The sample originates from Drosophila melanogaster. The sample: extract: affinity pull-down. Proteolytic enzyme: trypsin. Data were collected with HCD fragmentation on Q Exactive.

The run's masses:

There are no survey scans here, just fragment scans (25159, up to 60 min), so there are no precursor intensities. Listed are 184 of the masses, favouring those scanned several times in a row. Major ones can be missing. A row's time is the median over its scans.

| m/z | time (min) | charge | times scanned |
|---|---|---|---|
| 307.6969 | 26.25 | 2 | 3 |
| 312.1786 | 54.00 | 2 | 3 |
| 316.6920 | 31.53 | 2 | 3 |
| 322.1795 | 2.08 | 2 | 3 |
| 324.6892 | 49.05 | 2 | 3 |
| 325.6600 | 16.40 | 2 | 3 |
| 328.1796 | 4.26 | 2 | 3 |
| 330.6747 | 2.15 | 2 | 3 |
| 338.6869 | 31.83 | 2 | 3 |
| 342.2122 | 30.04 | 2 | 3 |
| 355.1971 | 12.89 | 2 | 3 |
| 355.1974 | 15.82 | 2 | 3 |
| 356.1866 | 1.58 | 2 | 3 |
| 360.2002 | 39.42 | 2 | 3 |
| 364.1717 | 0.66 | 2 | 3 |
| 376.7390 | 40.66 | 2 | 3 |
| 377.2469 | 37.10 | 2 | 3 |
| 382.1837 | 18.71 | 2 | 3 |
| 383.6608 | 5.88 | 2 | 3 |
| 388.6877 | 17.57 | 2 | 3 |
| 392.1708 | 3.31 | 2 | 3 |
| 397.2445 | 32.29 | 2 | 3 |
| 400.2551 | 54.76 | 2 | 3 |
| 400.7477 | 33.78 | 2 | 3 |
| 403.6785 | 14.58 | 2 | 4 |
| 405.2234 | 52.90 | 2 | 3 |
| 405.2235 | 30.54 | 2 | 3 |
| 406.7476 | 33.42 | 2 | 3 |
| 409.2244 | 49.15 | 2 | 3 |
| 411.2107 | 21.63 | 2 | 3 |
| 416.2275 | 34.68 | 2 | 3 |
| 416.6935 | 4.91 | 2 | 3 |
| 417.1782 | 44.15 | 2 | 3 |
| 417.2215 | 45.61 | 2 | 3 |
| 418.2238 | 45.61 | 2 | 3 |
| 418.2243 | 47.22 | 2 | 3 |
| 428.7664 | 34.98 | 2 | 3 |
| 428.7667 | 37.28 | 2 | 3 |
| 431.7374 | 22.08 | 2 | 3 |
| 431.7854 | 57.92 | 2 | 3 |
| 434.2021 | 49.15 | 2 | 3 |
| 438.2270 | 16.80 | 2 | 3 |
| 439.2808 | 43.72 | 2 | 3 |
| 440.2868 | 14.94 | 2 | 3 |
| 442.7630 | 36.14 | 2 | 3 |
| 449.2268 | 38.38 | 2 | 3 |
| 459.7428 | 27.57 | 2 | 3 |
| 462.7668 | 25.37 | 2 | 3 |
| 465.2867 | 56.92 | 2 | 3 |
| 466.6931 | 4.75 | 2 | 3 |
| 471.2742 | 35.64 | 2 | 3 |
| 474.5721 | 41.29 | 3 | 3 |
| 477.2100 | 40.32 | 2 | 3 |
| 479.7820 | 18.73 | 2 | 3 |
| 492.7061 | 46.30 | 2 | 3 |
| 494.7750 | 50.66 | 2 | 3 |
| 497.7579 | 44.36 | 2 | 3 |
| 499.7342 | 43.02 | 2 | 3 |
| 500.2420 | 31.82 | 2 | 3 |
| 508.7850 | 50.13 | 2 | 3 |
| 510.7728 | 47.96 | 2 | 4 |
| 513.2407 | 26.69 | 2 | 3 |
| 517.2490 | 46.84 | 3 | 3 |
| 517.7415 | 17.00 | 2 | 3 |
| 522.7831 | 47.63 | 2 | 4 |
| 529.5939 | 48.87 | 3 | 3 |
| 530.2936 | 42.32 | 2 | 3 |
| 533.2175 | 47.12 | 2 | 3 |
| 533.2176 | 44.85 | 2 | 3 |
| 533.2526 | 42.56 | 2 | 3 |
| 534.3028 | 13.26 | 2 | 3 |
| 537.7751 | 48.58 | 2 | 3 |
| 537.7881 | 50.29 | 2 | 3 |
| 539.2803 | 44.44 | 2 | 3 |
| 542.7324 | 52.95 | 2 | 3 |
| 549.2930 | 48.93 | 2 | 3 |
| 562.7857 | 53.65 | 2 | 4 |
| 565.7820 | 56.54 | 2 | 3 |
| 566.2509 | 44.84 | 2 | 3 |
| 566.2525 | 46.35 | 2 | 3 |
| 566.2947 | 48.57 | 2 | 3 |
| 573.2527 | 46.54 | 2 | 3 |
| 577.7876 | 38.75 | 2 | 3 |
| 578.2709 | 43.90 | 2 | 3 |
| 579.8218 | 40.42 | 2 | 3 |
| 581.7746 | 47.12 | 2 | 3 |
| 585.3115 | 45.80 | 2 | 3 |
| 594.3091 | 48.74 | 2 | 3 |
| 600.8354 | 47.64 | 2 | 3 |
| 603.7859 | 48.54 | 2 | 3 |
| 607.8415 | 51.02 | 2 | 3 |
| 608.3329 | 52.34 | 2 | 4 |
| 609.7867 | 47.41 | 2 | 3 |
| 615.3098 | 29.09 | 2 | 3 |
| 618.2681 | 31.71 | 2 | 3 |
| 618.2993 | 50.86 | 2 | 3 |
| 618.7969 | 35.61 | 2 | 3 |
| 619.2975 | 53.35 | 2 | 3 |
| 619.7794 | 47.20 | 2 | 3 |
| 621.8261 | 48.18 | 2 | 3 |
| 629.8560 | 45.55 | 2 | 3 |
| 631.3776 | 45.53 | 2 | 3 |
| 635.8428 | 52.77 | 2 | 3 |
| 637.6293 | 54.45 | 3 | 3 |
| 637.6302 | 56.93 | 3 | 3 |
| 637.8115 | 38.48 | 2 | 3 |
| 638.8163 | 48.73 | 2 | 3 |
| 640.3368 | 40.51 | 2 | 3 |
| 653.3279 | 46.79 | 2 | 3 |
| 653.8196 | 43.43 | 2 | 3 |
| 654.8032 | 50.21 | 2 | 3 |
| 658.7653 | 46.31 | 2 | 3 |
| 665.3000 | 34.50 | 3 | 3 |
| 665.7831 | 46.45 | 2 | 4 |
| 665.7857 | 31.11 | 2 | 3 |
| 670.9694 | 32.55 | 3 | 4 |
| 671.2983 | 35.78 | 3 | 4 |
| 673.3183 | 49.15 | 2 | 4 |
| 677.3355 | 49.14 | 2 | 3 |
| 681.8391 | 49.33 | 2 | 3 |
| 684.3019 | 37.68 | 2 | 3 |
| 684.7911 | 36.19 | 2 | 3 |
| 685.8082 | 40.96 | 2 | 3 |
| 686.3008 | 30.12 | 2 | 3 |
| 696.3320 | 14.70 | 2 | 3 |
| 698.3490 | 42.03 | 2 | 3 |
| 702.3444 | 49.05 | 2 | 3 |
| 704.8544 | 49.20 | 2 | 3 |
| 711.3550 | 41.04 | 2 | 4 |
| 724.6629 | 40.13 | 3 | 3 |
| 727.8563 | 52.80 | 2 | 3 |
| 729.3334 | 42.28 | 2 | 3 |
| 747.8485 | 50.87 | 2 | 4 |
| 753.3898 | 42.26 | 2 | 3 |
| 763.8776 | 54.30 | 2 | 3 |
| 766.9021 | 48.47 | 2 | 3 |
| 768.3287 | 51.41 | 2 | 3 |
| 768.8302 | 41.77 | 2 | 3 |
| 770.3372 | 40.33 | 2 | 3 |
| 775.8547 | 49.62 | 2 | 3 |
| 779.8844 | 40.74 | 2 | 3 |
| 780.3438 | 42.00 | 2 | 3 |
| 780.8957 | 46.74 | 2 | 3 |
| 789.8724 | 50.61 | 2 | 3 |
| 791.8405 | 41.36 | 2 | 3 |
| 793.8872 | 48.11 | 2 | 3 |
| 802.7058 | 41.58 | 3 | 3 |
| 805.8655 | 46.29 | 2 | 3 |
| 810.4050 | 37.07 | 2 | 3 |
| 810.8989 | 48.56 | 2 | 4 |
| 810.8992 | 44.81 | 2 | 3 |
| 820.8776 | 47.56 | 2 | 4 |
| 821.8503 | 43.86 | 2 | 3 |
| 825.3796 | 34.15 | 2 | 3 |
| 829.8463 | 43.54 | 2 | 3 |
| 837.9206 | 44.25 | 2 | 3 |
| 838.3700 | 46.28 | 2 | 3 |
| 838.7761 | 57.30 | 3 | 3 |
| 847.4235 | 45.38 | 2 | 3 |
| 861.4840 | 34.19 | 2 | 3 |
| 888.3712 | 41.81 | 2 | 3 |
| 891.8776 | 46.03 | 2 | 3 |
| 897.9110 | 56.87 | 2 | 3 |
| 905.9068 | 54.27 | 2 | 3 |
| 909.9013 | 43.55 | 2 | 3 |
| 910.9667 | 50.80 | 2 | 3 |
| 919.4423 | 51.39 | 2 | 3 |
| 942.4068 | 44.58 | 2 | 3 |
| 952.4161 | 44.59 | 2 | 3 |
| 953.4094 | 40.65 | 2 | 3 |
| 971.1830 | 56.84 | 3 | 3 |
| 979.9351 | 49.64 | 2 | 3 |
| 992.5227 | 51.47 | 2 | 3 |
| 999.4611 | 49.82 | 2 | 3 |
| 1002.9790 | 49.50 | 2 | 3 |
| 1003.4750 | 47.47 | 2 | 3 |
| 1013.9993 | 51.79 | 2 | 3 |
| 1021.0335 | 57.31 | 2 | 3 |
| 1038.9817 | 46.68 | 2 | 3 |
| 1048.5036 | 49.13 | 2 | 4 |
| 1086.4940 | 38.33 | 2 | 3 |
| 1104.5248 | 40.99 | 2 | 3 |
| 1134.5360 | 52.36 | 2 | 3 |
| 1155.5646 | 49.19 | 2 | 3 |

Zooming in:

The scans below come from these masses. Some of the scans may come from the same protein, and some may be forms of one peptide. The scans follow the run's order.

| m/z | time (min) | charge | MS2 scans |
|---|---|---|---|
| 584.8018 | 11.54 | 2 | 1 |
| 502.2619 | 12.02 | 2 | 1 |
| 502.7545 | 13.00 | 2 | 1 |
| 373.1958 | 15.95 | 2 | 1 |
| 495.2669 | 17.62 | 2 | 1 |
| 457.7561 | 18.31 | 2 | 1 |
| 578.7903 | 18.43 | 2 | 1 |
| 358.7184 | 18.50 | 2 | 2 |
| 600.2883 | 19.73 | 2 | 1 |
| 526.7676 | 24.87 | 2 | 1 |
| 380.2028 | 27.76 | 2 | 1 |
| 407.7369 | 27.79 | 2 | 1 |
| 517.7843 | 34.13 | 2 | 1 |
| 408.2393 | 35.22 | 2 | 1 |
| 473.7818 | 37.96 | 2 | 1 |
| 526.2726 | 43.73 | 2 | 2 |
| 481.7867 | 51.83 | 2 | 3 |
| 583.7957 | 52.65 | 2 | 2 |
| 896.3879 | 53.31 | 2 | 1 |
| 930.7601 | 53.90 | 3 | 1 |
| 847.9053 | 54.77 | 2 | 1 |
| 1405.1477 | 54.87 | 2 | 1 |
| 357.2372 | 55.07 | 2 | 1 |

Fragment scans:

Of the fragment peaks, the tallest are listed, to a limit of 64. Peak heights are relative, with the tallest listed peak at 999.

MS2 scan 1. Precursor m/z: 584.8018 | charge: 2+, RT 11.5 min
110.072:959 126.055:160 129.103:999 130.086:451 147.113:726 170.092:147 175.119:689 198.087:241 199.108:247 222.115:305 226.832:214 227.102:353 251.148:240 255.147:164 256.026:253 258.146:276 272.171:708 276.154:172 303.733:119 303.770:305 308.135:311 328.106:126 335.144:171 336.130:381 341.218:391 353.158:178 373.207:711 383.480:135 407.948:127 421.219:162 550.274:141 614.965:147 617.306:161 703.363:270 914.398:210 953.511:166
Peak identities: 147.11 y(1), 276.15 y(2), 373.21 y(3), 703.36 y(6), 953.51 y(8), 353.16 b(3), 129.10 y(1)-H2O, 130.09 y(1)-NH3, 258.15 y(2)-H2O, 198.09 b(2)-H2O, 335.14 b(3)-H2O, 336.13 b(3)-NH3, 199.11 int TP, 227.10 int PE, 110.07 imm(H)
Top candidate: QSHITQTPEK
Confidence in the match: 0.95
Protein: Ribosome biogenesis regulatory protein (CG32409, Q8MR24)

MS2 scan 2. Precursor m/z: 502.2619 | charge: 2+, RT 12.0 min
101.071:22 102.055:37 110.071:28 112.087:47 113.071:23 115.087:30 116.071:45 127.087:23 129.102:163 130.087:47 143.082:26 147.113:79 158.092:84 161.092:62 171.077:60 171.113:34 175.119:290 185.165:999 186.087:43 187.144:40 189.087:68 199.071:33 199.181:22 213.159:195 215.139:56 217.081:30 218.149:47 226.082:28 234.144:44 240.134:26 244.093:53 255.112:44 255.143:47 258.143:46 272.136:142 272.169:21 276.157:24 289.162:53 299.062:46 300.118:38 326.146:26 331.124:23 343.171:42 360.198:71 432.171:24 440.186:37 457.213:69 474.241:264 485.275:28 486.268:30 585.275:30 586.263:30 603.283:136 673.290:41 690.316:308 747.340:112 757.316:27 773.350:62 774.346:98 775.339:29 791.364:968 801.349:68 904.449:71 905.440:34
Peak identities: 175.12 y(1), 289.16 y(2), 360.20 y(3), 474.24 y(4), 603.28 y(5), 690.32 y(6), 791.36 y(7), 904.45 y(8), 213.16 b(2), 158.09 y(1)-NH3, 272.14 y(2)-NH3, 343.17 y(3)-NH3, 457.21 y(4)-NH3, 585.28 y(5)-H2O, 586.26 y(5)-NH3, 673.29 y(6)-NH3, 773.35 y(7)-H2O, 185.17 a(2), 161.09 int TS-CO, 171.08 int TS-H2O, 186.09 int NA, 187.14 int IT-CO, 189.09 int TS, 199.07 int SE-H2O, 215.14 int IT, 217.08 int SE, 226.08 int EN-H2O, 244.09 int EN, 331.12 int SEN, 432.17 int TSEN, 102.06 imm(E), 112.09 imm(R-NH3)
Top candidate: VITSENANR
Confidence in the match: 0.99
Protein: Glutamate dehydrogenase, mitochondrial (Gdh, P54385)

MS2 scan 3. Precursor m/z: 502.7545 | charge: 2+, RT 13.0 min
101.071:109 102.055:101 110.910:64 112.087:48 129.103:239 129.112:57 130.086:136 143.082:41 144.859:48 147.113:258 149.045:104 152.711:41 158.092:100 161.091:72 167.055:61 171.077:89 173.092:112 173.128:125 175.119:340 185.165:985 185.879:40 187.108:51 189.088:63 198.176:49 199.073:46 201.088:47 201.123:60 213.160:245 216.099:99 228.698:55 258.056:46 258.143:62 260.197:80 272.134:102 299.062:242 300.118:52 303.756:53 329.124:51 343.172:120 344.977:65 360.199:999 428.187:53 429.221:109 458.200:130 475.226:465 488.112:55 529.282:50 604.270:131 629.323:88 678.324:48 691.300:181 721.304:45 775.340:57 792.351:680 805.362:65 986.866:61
Against scan 2, this peptide measures about 0.99 Da heavier. Shared peaks include that scan's b(2), y(1) and y(3). Moved by the same mass: scan 2's y(4) to 475.23, y(5) to 604.27, y(6) to 691.30, y(7) to 792.35.
Peak identities: 175.12 y(1), 360.20 y(3), 475.23 y(4), 604.27 y(5), 691.30 y(6), 792.35 y(7), 213.16 b(2), 158.09 y(1)-NH3, 272.13 y(2)-NH3, 343.17 y(3)-NH3, 458.20 y(4)-NH3, 185.17 a(2), 161.09 int TS-CO, 171.08 int TS-H2O, 189.09 int TS, 102.06 imm(E), 112.09 imm(R-NH3), 129.11 imm(R)
Top candidate: VITSEN[Deamidated]ANR
Confidence in the match: 0.98
Protein: Glutamate dehydrogenase, mitochondrial (Gdh, P54385)

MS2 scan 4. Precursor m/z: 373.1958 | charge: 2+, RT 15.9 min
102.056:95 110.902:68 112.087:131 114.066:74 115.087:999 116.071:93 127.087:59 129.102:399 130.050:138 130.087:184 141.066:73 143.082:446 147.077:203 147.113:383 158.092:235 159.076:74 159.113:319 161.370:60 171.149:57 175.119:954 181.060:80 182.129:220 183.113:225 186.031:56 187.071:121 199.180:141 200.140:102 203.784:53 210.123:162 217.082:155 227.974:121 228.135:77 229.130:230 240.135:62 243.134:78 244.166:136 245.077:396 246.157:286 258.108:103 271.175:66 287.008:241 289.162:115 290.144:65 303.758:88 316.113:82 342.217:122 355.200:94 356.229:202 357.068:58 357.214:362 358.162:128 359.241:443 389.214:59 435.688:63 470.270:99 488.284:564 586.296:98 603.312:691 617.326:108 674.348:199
Peak identities: 175.12 y(1), 246.16 y(2), 359.24 y(3), 488.28 y(4), 603.31 y(5), 674.35 y(6), 143.08 b(2), 258.11 b(3), 158.09 y(1)-NH3, 229.13 y(2)-NH3, 342.22 y(3)-NH3, 470.27 y(4)-H2O, 115.09 a(2), 159.08 int AD-CO, 187.07 int AD, 217.08 int DE-CO, 243.13 int EL, 245.08 int DE, 316.11 int ADE, 358.16 int DEL, 102.06 imm(E), 112.09 imm(R-NH3)
Top candidate: AADELAR
Confidence in the match: 0.99
Protein: tyrosinase (Q27598)

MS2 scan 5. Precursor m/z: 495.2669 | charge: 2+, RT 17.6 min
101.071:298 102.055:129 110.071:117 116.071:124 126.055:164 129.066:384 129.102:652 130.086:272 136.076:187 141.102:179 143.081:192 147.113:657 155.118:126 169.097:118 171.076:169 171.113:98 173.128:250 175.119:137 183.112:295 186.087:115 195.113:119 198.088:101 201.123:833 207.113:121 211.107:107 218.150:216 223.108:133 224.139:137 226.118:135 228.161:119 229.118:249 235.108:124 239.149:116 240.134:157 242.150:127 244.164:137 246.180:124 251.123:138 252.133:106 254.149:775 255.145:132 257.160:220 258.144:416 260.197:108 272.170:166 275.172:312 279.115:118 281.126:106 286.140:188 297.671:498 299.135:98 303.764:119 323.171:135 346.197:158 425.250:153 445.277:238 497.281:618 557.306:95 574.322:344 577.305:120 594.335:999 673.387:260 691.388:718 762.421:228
Peak identities: 147.11 y(1), 275.17 y(2), 445.28 y(4), 574.32 y(5), 673.39 y(6), 129.07 b(2), 129.10 y(1)-H2O, 130.09 y(1)-NH3, 257.16 y(2)-H2O, 258.14 y(2)-NH3, 198.09 b(3)-H2O, 299.14 b(4)-H2O, 101.07 a(2), 286.14 int VEG, 102.06 imm(E)
Top candidate: AGSTVEGIQK
Confidence in the match: 0.99
Protein: FI23938p1 (CG9149-RA, T1W0I3)

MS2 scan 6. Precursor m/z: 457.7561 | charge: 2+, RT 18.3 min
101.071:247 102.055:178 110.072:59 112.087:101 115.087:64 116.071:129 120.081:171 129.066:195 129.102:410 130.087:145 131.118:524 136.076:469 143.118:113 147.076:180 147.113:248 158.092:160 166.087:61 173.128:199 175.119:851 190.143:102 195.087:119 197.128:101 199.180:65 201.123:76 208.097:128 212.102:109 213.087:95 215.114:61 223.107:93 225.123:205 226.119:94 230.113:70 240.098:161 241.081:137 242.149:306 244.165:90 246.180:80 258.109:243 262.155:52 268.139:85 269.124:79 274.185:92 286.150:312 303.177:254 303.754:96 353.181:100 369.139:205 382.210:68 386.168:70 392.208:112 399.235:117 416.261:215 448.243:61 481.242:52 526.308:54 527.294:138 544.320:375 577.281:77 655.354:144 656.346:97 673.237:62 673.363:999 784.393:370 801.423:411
Peak identities: 175.12 y(1), 303.18 y(2), 416.26 y(3), 544.32 y(4), 673.36 y(5), 801.42 y(6), 242.15 b(2), 158.09 y(1)-NH3, 286.15 y(2)-NH3, 399.24 y(3)-NH3, 526.31 y(4)-H2O, 527.29 y(4)-NH3, 655.35 y(5)-H2O, 784.39 y(6)-NH3, 392.21 y(6)-H2O 2+, 225.12 b(2)-NH3, 353.18 b(3)-H2O, 481.24 b(4)-H2O, 230.11 int QE-CO, 240.10 int QE-H2O, 258.11 int QE, 386.17 int QEQ, 101.07 imm(Q), 102.06 imm(E), 112.09 imm(R-NH3)
Top candidate: IQEQLQR
Confidence in the match: 0.99
Protein: a variant or close relative of Uncharacterized protein, isoform T (CG3950, M9PDW8)

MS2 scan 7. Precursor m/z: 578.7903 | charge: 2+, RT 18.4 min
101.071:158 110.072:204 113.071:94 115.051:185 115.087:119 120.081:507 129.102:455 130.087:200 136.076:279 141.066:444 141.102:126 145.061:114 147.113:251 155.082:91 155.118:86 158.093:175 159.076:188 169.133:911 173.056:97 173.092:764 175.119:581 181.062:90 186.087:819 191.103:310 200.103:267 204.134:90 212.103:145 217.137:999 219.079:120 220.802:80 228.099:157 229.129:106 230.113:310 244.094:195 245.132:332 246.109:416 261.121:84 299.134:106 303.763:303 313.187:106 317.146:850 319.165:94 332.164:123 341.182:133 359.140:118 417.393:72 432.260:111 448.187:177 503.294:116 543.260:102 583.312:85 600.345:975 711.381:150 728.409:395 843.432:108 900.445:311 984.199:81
Peak identities: 175.12 y(1), 432.26 y(4), 503.29 y(5), 600.35 y(6), 728.41 y(7), 843.43 y(8), 900.45 y(9), 115.05 b(2), 186.09 b(3), 583.31 y(6)-NH3, 711.38 y(7)-NH3, 158.09 a(3), 200.10 int GAA, 244.09 int AGD, 101.07 imm(Q)
Top candidate: GGAAGDQPASGLR
Confidence in the match: 0.99
Protein: Uncharacterized protein, isoform B (EP(2)2054, A1Z9K0)

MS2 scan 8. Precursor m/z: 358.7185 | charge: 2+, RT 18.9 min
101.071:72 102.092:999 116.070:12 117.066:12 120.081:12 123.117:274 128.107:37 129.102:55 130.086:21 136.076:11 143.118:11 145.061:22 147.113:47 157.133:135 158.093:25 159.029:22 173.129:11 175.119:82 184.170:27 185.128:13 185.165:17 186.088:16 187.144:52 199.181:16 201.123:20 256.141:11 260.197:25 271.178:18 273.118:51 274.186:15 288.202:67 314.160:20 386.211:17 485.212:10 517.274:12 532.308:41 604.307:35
Peak identities: 147.11 y(1), 186.09 b(2), 273.12 b(3), 386.21 b(4), 129.10 y(1)-H2O, 130.09 y(1)-NH3, 201.12 y(2)-NH3, 101.07 a(1), 158.09 a(2)
Top candidate: QGSLIAK
Confidence in the match: 0.35
Protein: phosphatidylinositol 3-kinase (Pi3K92E, H1ZY88), if the peptide is right

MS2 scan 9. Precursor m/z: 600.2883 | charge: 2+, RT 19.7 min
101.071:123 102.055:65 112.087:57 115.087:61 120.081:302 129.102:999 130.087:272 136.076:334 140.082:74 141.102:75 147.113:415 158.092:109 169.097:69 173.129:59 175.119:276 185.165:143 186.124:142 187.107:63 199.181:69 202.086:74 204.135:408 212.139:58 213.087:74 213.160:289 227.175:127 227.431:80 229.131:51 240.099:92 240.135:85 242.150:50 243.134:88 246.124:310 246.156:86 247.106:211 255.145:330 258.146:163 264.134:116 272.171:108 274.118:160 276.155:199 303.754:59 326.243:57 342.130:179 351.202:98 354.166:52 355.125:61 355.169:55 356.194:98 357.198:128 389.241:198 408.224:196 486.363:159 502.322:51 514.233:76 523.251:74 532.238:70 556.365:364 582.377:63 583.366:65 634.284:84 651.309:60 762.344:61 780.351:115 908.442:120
Peak identities: 147.11 y(1), 204.14 y(2), 351.20 y(3), 408.22 y(4), 523.25 y(5), 651.31 y(6), 780.35 y(7), 908.44 y(8), 129.10 y(1)-H2O, 130.09 y(1)-NH3, 186.12 y(2)-H2O, 187.11 y(2)-NH3, 634.28 y(6)-NH3, 762.34 y(7)-H2O, 274.12 b(2)-H2O, 532.24 b(4)-NH3, 101.07 a(1), 264.13 a(2), 102.06 imm(E), 120.08 imm(F), 136.08 imm(Y)
Top candidate: QYKEQDGFGK
Confidence in the match: 0.99
Protein: Vitellogenin-3 (Yp3, P06607)

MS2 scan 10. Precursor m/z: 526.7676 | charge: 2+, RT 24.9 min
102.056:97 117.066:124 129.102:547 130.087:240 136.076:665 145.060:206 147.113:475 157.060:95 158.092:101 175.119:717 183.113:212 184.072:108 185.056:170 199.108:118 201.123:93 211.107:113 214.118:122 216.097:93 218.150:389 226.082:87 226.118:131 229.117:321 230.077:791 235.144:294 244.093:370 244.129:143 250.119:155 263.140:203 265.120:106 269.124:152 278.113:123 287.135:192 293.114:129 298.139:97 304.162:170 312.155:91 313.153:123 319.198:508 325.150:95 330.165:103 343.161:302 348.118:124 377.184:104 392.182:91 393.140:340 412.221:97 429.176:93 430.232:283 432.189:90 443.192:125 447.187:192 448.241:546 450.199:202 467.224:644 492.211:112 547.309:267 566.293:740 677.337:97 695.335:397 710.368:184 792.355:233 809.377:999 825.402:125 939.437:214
Peak identities: 147.11 y(1), 218.15 y(2), 319.20 y(3), 448.24 y(4), 547.31 y(5), 710.37 y(6), 825.40 y(7), 939.44 y(8), 343.16 b(3), 129.10 y(1)-H2O, 130.09 y(1)-NH3, 201.12 y(2)-NH3, 430.23 y(4)-H2O, 211.11 b(2)-NH3, 325.15 b(3)-H2O, 312.16 int VET-H2O, 330.17 int VET, 392.18 int YVE, 393.14 int NN[Deamidated]Y, 492.21 int NN[Deamidated]YV, 102.06 imm(E), 136.08 imm(Y)
Top candidate: LNN[Deamidated]YVETAK
Confidence in the match: 0.70
Lower-ranked matches: LN[Deamidated]NYVETAK, probability 0.30
Same sequence; the site is what is uncertain.
Protein: Vitellogenin-3 (Yp3, P06607)

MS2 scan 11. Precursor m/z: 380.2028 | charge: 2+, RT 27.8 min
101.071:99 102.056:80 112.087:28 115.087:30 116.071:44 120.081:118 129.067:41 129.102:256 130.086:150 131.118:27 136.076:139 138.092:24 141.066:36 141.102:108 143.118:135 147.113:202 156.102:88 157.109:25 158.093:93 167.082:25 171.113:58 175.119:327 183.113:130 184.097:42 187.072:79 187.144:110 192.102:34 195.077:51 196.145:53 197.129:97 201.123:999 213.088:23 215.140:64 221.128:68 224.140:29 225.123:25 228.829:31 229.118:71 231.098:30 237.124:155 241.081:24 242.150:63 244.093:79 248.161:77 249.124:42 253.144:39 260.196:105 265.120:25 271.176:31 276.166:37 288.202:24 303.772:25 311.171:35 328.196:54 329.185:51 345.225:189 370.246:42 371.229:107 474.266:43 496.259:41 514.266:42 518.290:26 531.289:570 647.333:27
Peak identities: 175.12 y(1), 288.20 y(2), 345.23 y(3), 474.27 y(4), 531.29 y(5), 229.12 b(2), 157.11 y(1)-H2O, 158.09 y(1)-NH3, 271.18 y(2)-NH3, 328.20 y(3)-NH3, 514.27 y(5)-NH3, 201.12 a(2), 143.12 int IG-CO, 171.11 int IG, 187.07 int GE, 244.09 int GEG, 102.06 imm(E), 112.09 imm(R-NH3)
Top candidate: DIGEGIR
Confidence in the match: 0.75
Lower-ranked matches: DLGEGIR, probability 0.25
I/L variants: identical fragment masses.
Protein: Dihydrolipoamide acetyltransferase component of pyruvate dehydrogenase complex (Dbct, Q9VXY3)

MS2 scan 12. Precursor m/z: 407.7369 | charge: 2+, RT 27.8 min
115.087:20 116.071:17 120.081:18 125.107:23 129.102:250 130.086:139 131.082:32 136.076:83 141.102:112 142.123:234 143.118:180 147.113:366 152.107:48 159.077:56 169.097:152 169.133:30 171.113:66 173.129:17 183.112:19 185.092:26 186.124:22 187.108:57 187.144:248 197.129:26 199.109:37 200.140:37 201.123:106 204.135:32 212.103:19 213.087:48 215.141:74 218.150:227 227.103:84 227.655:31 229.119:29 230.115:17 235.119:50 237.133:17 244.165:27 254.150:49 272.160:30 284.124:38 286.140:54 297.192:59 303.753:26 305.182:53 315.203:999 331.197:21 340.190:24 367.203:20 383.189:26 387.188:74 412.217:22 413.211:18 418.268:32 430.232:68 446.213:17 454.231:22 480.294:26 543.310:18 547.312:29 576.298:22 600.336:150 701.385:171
Peak identities: 147.11 y(1), 218.15 y(2), 315.20 y(3), 430.23 y(4), 543.31 y(5), 600.34 y(6), 701.39 y(7), 215.14 b(2), 272.16 b(3), 129.10 y(1)-H2O, 130.09 y(1)-NH3, 200.14 y(2)-H2O, 201.12 y(2)-NH3, 297.19 y(3)-H2O, 412.22 y(4)-H2O, 197.13 b(2)-H2O, 254.15 b(3)-H2O, 187.14 a(2), 244.17 a(3), 131.08 int TG-CO, 141.10 int PA-CO, 143.12 int GL-CO, 159.08 int TG, 169.10 int PA, 171.11 int GL, 185.09 int DP-CO, 213.09 int DP, 229.12 int LD, 284.12 int DPA, 286.14 int GLD, 387.19 int TGLD
Top candidate: ITGLDPAK
Confidence in the match: 0.99
Protein: Vitellogenin-3 (Yp3, P06607)

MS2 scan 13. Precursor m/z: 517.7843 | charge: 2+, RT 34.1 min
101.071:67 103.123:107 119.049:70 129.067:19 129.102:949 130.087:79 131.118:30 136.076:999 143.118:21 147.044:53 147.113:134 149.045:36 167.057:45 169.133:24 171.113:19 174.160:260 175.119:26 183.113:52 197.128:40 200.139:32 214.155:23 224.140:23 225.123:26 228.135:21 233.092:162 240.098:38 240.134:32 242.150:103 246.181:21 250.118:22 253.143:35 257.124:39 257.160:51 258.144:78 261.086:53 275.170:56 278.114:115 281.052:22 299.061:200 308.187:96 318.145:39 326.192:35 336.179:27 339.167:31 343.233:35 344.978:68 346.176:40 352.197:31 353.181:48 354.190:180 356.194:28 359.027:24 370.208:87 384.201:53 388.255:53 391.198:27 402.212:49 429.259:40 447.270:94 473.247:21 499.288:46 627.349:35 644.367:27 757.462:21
Peak identities: 147.11 y(1), 275.17 y(2), 388.26 y(3), 644.37 y(5), 757.46 y(6), 278.11 b(2), 391.20 b(3), 129.10 y(1)-H2O, 130.09 y(1)-NH3, 257.16 y(2)-H2O, 258.14 y(2)-NH3, 499.29 y(4)-NH3, 627.35 y(5)-NH3, 261.09 b(2)-NH3, 250.12 a(2), 356.19 int NLQ, 370.21 int LQQ, 101.07 imm(Q), 136.08 imm(Y)
Top candidate: YNLQQLQK
Confidence in the match: 0.99
Protein: Vitellogenin-3 (Yp3, P06607)

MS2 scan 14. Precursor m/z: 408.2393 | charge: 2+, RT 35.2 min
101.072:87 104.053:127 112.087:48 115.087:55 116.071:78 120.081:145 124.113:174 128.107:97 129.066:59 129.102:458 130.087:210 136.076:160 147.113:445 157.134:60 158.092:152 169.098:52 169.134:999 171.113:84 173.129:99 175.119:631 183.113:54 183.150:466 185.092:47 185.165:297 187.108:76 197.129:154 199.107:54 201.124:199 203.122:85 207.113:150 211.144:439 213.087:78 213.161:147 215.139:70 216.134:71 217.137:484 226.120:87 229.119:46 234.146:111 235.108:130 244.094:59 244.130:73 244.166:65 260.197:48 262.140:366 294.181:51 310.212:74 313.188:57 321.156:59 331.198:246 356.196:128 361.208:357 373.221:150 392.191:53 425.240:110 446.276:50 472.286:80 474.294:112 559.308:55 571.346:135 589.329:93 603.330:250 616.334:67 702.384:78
Peak identities: 147.11 y(1), 260.20 y(2), 294.18 y(5) 2+, 702.38 y(6), 229.12 b(2), 129.10 y(1)-H2O, 130.09 y(1)-NH3, 201.12 a(2), 112.09 imm(R-NH3)
Top candidate: LDGRNIK
Confidence in the match: 0.20
Lower-ranked matches: QLATAGVR, probability 0.15
More than one peptide fits the precursor and some of the fragments.

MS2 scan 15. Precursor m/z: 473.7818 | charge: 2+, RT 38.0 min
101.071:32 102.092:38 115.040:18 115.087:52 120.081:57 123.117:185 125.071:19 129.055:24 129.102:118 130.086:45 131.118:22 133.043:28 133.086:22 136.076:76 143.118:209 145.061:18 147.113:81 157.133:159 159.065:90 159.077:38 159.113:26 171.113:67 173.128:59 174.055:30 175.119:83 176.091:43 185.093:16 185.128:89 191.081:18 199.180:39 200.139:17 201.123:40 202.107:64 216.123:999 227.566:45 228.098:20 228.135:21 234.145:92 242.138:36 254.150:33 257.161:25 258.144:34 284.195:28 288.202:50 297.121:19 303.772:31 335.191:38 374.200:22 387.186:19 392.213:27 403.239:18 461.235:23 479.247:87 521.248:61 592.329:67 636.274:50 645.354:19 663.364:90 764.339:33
Peak identities: 147.11 y(1), 234.15 y(2), 335.19 y(3), 392.21 y(4), 479.25 y(5), 592.33 y(6), 663.36 y(7), 171.11 b(2), 284.20 b(3), 129.10 y(1)-H2O, 130.09 y(1)-NH3, 374.20 y(4)-H2O, 461.24 y(5)-H2O, 645.35 y(7)-H2O, 143.12 a(2), 258.14 int LSG
Top candidate: GIIALSGTSK
Confidence in the match: 0.99
Protein: Luciferin 4-monooxygenase (Dmel\CG6178, Q9VCC6)

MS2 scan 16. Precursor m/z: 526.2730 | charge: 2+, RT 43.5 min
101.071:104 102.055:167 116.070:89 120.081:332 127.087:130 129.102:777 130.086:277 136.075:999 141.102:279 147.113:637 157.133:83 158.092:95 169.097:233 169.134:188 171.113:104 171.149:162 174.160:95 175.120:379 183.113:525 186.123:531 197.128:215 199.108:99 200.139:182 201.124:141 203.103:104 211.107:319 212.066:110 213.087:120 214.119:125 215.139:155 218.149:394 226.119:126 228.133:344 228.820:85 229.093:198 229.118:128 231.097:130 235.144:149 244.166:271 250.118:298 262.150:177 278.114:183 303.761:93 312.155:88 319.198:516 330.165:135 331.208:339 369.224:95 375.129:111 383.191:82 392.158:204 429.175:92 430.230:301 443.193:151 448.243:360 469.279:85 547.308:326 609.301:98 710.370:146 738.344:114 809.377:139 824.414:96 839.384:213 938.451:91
Peak identities: 147.11 y(1), 218.15 y(2), 319.20 y(3), 448.24 y(4), 547.31 y(5), 710.37 y(6), 824.41 y(7), 938.45 y(8), 228.13 b(2), 129.10 y(1)-H2O, 130.09 y(1)-NH3, 201.12 y(2)-NH3, 430.23 y(4)-H2O, 211.11 b(2)-NH3, 200.14 a(2), 312.16 int VET-H2O, 330.17 int VET, 392.16 int NNY, 102.06 imm(E), 136.08 imm(Y)
Top candidate: LNNYVETAK
Confidence in the match: 0.99
Protein: Vitellogenin-3 (Yp3, P06607)

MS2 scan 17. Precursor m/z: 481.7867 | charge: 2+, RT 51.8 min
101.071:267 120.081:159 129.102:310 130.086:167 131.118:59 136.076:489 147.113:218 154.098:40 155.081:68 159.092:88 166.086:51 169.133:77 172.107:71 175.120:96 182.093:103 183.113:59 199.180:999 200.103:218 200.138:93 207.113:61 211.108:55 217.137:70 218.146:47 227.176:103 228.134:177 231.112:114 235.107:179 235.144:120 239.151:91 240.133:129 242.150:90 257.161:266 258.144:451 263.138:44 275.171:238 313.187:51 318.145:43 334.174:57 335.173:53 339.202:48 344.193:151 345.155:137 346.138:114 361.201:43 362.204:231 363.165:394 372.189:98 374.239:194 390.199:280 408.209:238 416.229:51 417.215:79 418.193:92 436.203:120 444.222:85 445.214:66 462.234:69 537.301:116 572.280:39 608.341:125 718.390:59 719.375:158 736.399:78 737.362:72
Peak identities: 147.11 y(1), 275.17 y(2), 374.24 y(3), 537.30 y(4), 608.34 y(5), 736.40 y(6), 227.18 b(2), 129.10 y(1)-H2O, 130.09 y(1)-NH3, 257.16 y(2)-H2O, 258.14 y(2)-NH3, 719.38 y(6)-NH3, 199.18 a(2), 313.19 int IQA, 334.17 int AYV, 363.17 int QAY, 462.23 int QAYV, 101.07 imm(Q), 136.08 imm(Y)
Top candidate: LIQAYVQK
Confidence in the match: 0.99
Protein: Vitellogenin-3 (Yp3, P06607)

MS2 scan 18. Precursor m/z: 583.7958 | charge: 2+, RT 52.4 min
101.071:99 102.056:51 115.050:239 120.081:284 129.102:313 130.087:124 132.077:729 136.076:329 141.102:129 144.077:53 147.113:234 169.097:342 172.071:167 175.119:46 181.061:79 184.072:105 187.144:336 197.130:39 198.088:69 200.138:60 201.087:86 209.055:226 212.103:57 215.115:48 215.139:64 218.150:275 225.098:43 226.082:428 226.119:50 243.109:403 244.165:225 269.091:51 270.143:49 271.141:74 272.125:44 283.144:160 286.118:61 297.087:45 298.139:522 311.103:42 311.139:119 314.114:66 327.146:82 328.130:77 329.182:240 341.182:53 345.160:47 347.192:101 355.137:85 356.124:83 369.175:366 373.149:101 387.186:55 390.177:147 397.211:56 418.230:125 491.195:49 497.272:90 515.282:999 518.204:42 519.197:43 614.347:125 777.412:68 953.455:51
Peak identities: 147.11 y(1), 218.15 y(2), 347.19 y(3), 418.23 y(4), 515.28 y(5), 614.35 y(6), 777.41 y(7), 243.11 b(2), 390.18 b(3), 129.10 y(1)-H2O, 130.09 y(1)-NH3, 200.14 y(2)-H2O, 329.18 y(3)-H2O, 497.27 y(5)-H2O, 225.10 b(2)-H2O, 226.08 b(2)-NH3, 373.15 b(3)-NH3, 215.12 a(2), 141.10 int PA-CO, 169.10 int PA, 197.13 int VP, 201.09 int AE, 272.13 int AEA, 283.14 int FY-CO, 298.14 int PAE, 311.14 int FY, 369.18 int PAEA, 397.21 int VPAE, 101.07 imm(Q), 102.06 imm(E), 120.08 imm(F), 136.08 imm(Y)
Top candidate: NQFYVPAEAK
Confidence in the match: 0.99
Protein: Large ribosomal subunit protein uL30 (RpL7, P32100)

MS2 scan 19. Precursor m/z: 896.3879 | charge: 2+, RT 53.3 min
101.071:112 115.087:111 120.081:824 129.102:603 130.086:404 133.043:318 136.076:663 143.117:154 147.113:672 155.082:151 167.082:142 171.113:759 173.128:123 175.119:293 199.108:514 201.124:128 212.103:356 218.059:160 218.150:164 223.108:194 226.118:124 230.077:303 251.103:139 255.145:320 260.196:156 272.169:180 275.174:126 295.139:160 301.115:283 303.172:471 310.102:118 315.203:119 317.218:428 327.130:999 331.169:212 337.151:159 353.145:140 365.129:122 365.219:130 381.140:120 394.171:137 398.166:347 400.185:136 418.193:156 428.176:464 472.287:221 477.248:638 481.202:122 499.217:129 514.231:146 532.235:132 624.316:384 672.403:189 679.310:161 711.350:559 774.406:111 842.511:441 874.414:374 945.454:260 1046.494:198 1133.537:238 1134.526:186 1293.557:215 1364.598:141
Peak identities: 147.11 y(1), 260.20 y(2), 317.22 y(3), 477.25 y(4), 624.32 y(5), 711.35 y(6), 874.41 y(7), 945.45 y(8), 1046.49 y(9), 1133.54 y(10), 1293.56 y(11), 1364.60 y(12), 199.11 b(2), 428.18 b(4), 499.22 b(5), 129.10 y(1)-H2O, 130.09 y(1)-NH3, 295.14 b(3)-H2O, 481.20 b(5)-H2O, 171.11 a(2), 400.19 a(4), 212.10 int PN, 218.06 int C[Carbamidomethyl]G, 223.11 int YS-CO, 230.08 int ND, 251.10 int YS, 301.12 int NDA, 327.13 int PND, 365.13 int FC[Carbamidomethyl]G, 398.17 int PNDA, 120.08 imm(F), 133.04 imm(C(cam)), 136.08 imm(Y)
Top candidate: TPNDAC[Carbamidomethyl]STAYSFC[Carbamidomethyl]GLK
Confidence in the match: 0.99
Protein: tyrosinase (Q27598)

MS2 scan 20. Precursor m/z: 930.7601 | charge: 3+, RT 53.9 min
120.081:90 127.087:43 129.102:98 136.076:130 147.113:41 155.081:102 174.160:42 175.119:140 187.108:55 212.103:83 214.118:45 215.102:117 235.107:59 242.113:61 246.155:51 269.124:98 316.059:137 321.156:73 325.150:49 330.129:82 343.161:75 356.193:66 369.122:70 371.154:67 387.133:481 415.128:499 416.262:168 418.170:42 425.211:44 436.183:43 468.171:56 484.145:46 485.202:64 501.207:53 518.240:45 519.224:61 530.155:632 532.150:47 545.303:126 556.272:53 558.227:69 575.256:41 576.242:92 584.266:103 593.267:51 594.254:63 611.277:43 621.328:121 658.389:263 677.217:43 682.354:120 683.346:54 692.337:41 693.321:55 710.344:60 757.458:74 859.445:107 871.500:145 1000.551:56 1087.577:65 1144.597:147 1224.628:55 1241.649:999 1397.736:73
Peak identities: 175.12 y(1), 246.16 y(2), 416.26 y(4), 545.30 y(5), 658.39 y(6), 757.46 y(7), 871.50 y(8), 1000.55 y(9), 1087.58 y(10), 1144.60 y(11), 1241.65 y(12), 621.33 y(12) 2+, 1397.74 y(14), 316.06 b(3), 415.13 b(4), 530.16 b(5), 677.22 b(6), 1224.63 y(12)-NH3, 387.13 a(4), 127.09 int GP-CO, 155.08 int GP, 187.11 int DV-CO, 212.10 int PN, 214.12 int NV, 215.10 int DV, 242.11 int GPS, 269.12 int PNG, 325.15 int ENV-H2O, 330.13 int DVD, 343.16 int ENV, 371.15 int PGSE, 485.20 int PGSEN, 584.27 int PGSENV, 120.08 imm(F), 136.08 imm(Y)
Top candidate: C[Pyro-carbamidomethyl]GDVDFYPNGPSTGVPGSENVIEAVAR
Confidence in the match: 0.70
Protein: Vitellogenin-3 (Yp3, P06607), if the peptide is right

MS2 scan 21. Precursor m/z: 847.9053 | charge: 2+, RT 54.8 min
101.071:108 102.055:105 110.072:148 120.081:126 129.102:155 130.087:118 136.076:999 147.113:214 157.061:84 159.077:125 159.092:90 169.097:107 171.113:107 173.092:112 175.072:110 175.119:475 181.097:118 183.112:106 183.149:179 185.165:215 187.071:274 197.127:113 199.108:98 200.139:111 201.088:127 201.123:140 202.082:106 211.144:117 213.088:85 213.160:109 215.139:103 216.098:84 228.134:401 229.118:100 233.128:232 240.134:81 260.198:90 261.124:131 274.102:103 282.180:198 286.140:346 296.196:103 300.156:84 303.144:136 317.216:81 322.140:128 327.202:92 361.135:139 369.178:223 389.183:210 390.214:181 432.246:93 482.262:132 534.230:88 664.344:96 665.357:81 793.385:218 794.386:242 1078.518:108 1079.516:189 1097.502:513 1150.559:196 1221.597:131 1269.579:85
Peak identities: 175.12 y(1), 793.39 y(7), 1078.52 y(10), 175.07 b(2), 361.14 b(4), 157.06 b(2)-H2O, 120.08 imm(F), 794.39 y(7) 13C, 1079.52 y(10) 13C
Top candidate: SSADLAAGLDFGPTTDR isolated at M+1
Confidence in the match: 0.70
Protein: tyrosinase (Q27598), if the peptide is right

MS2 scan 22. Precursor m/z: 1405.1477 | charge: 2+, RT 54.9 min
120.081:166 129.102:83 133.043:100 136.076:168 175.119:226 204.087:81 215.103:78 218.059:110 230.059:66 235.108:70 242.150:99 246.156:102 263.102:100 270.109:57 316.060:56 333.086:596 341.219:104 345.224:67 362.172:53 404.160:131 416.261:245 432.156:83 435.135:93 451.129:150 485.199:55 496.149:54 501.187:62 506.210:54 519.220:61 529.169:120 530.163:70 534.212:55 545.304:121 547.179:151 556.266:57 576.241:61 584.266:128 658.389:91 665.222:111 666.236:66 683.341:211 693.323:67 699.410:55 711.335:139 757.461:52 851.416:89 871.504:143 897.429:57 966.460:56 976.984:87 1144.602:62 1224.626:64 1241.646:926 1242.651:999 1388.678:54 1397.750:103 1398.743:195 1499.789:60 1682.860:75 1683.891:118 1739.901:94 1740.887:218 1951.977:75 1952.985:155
Peak identities: 175.12 y(1), 246.16 y(2), 345.22 y(3), 416.26 y(4), 545.30 y(5), 658.39 y(6), 757.46 y(7), 871.50 y(8), 1144.60 y(11), 1241.65 y(12), 1397.75 y(14), 1682.86 y(17), 1739.90 y(18), 1951.98 y(20), 218.06 b(2), 333.09 b(3), 432.16 b(4), 547.18 b(5), 1224.63 y(12)-NH3, 529.17 b(5)-H2O, 133.04 a(1), 404.16 a(4), 215.10 int DV, 235.11 int DF-CO, 242.15 int AVA, 263.10 int DF, 270.11 int PN[Deamidated]G, 362.17 int VDF, 485.20 int PGSEN, 584.27 int PGSENV, 120.08 imm(F), 136.08 imm(Y), 1242.65 y(12) 13C, 1398.74 y(14) 13C, 1952.99 y(20) 13C
Top candidate: C[Carbamidomethyl]GDVDFYPN[Deamidated]GPSTGVPGSENVIEAVAR isolated at M+1
Confidence in the match: 0.90
Protein: Vitellogenin-3 (Yp3, P06607)

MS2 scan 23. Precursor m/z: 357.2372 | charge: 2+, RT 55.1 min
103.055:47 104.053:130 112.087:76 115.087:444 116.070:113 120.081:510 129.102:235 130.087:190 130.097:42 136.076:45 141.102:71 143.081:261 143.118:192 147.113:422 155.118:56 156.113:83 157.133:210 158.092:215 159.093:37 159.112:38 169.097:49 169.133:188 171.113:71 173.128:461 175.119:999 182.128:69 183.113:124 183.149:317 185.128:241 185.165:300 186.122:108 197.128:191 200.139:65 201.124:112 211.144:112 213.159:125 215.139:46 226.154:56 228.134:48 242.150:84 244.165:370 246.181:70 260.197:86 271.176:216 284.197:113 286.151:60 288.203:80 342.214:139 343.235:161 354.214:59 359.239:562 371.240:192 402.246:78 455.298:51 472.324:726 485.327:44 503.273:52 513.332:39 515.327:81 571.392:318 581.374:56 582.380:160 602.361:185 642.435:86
Peak identities: 175.12 y(1), 288.20 y(2), 359.24 y(3), 472.32 y(4), 571.39 y(5), 642.44 y(6), 143.08 b(2), 242.15 b(3), 158.09 y(1)-NH3, 271.18 y(2)-NH3, 342.21 y(3)-NH3, 455.30 y(4)-NH3, 115.09 a(2), 284.20 int AVI, 112.09 imm(R-NH3)
Top candidate: AAVIALR
Confidence in the match: 0.95
Protein: Large ribosomal subunit protein uL30 (RpL7, P32100)

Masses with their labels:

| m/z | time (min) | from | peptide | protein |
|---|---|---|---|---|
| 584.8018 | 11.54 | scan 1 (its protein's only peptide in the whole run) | QSHITQTPEK | Ribosome biogenesis regulatory protein (Q8MR24) (rests on one peptide) |
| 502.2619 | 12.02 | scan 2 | VITSENANR | Gdh |
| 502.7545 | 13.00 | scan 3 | VITSEN[Deamidated]ANR | Gdh |
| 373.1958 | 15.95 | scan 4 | AADELAR | tyrosinase (Q27598) |
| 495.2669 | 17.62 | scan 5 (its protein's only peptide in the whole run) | AGSTVEGIQK | FI23938p1 (T1W0I3) (rests on one peptide) |
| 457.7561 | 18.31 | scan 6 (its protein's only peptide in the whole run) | IQEQLQR | a variant or close relative of Uncharacterized protein, isoform T (M9PDW8) (rests on one peptide) |
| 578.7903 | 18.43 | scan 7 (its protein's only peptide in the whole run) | GGAAGDQPASGLR | Uncharacterized protein, isoform B (A1Z9K0) (rests on one peptide) |
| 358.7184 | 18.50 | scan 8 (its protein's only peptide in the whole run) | QGSLIAK (only a guess) | Pi3K92E, if the peptide is right (rests on one peptide) |
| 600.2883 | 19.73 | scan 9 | QYKEQDGFGK | Yp3 |
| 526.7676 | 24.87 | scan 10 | LNN[Deamidated]YVETAK (site uncertain) | Yp3 |
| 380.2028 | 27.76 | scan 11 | DIGEGIR (I or L uncertain) | Dbct |
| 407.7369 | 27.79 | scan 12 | ITGLDPAK | Yp3 |
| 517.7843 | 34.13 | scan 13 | YNLQQLQK | Yp3 |
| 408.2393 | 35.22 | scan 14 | LDGRNIK (only a guess) | - |
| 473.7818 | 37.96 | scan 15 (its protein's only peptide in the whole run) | GIIALSGTSK | Luciferin 4-monooxygenase (Q9VCC6) (rests on one peptide) |
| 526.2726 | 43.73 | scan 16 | LNNYVETAK | Yp3 |
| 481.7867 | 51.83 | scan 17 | LIQAYVQK | Yp3 |
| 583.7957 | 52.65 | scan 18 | NQFYVPAEAK | RpL7 |
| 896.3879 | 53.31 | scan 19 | TPNDAC[Carbamidomethyl]STAYSFC[Carbamidomethyl]GLK | tyrosinase (Q27598) |
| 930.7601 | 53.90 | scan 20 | C[Pyro-carbamidomethyl]GDVDFYPNGPSTGVPGSENVIEAVAR (uncertain) | Yp3, if the peptide is right |
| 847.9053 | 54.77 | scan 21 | SSADLAAGLDFGPTTDR isolated at M+1 (uncertain) | tyrosinase (Q27598), if the peptide is right |
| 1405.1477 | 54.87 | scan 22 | C[Carbamidomethyl]GDVDFYPN[Deamidated]GPSTGVPGSENVIEAVAR isolated at M+1 | Yp3 |
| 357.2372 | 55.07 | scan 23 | AAVIALR | RpL7 |

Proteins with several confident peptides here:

- Scans 4 and 19: 2 peptides of tyrosinase (Q27598). These scans cover residues 576-582 and 625-640 of its 690 residues. Scan 21 may belong here too.
- Scans 9, 10, 12, 13, 16, 17 and 22: 6 peptides of Vitellogenin-3 (Yp3, P06607). These scans cover residues 105-113, 144-159, 269-276, 312-338 and 365-374 of its 420 residues. Scan 20 may belong here too.
- Scans 18 and 23: 2 peptides of Large ribosomal subunit protein uL30 (RpL7, P32100). These scans cover residues 43-49 and 82-91 of its 252 residues.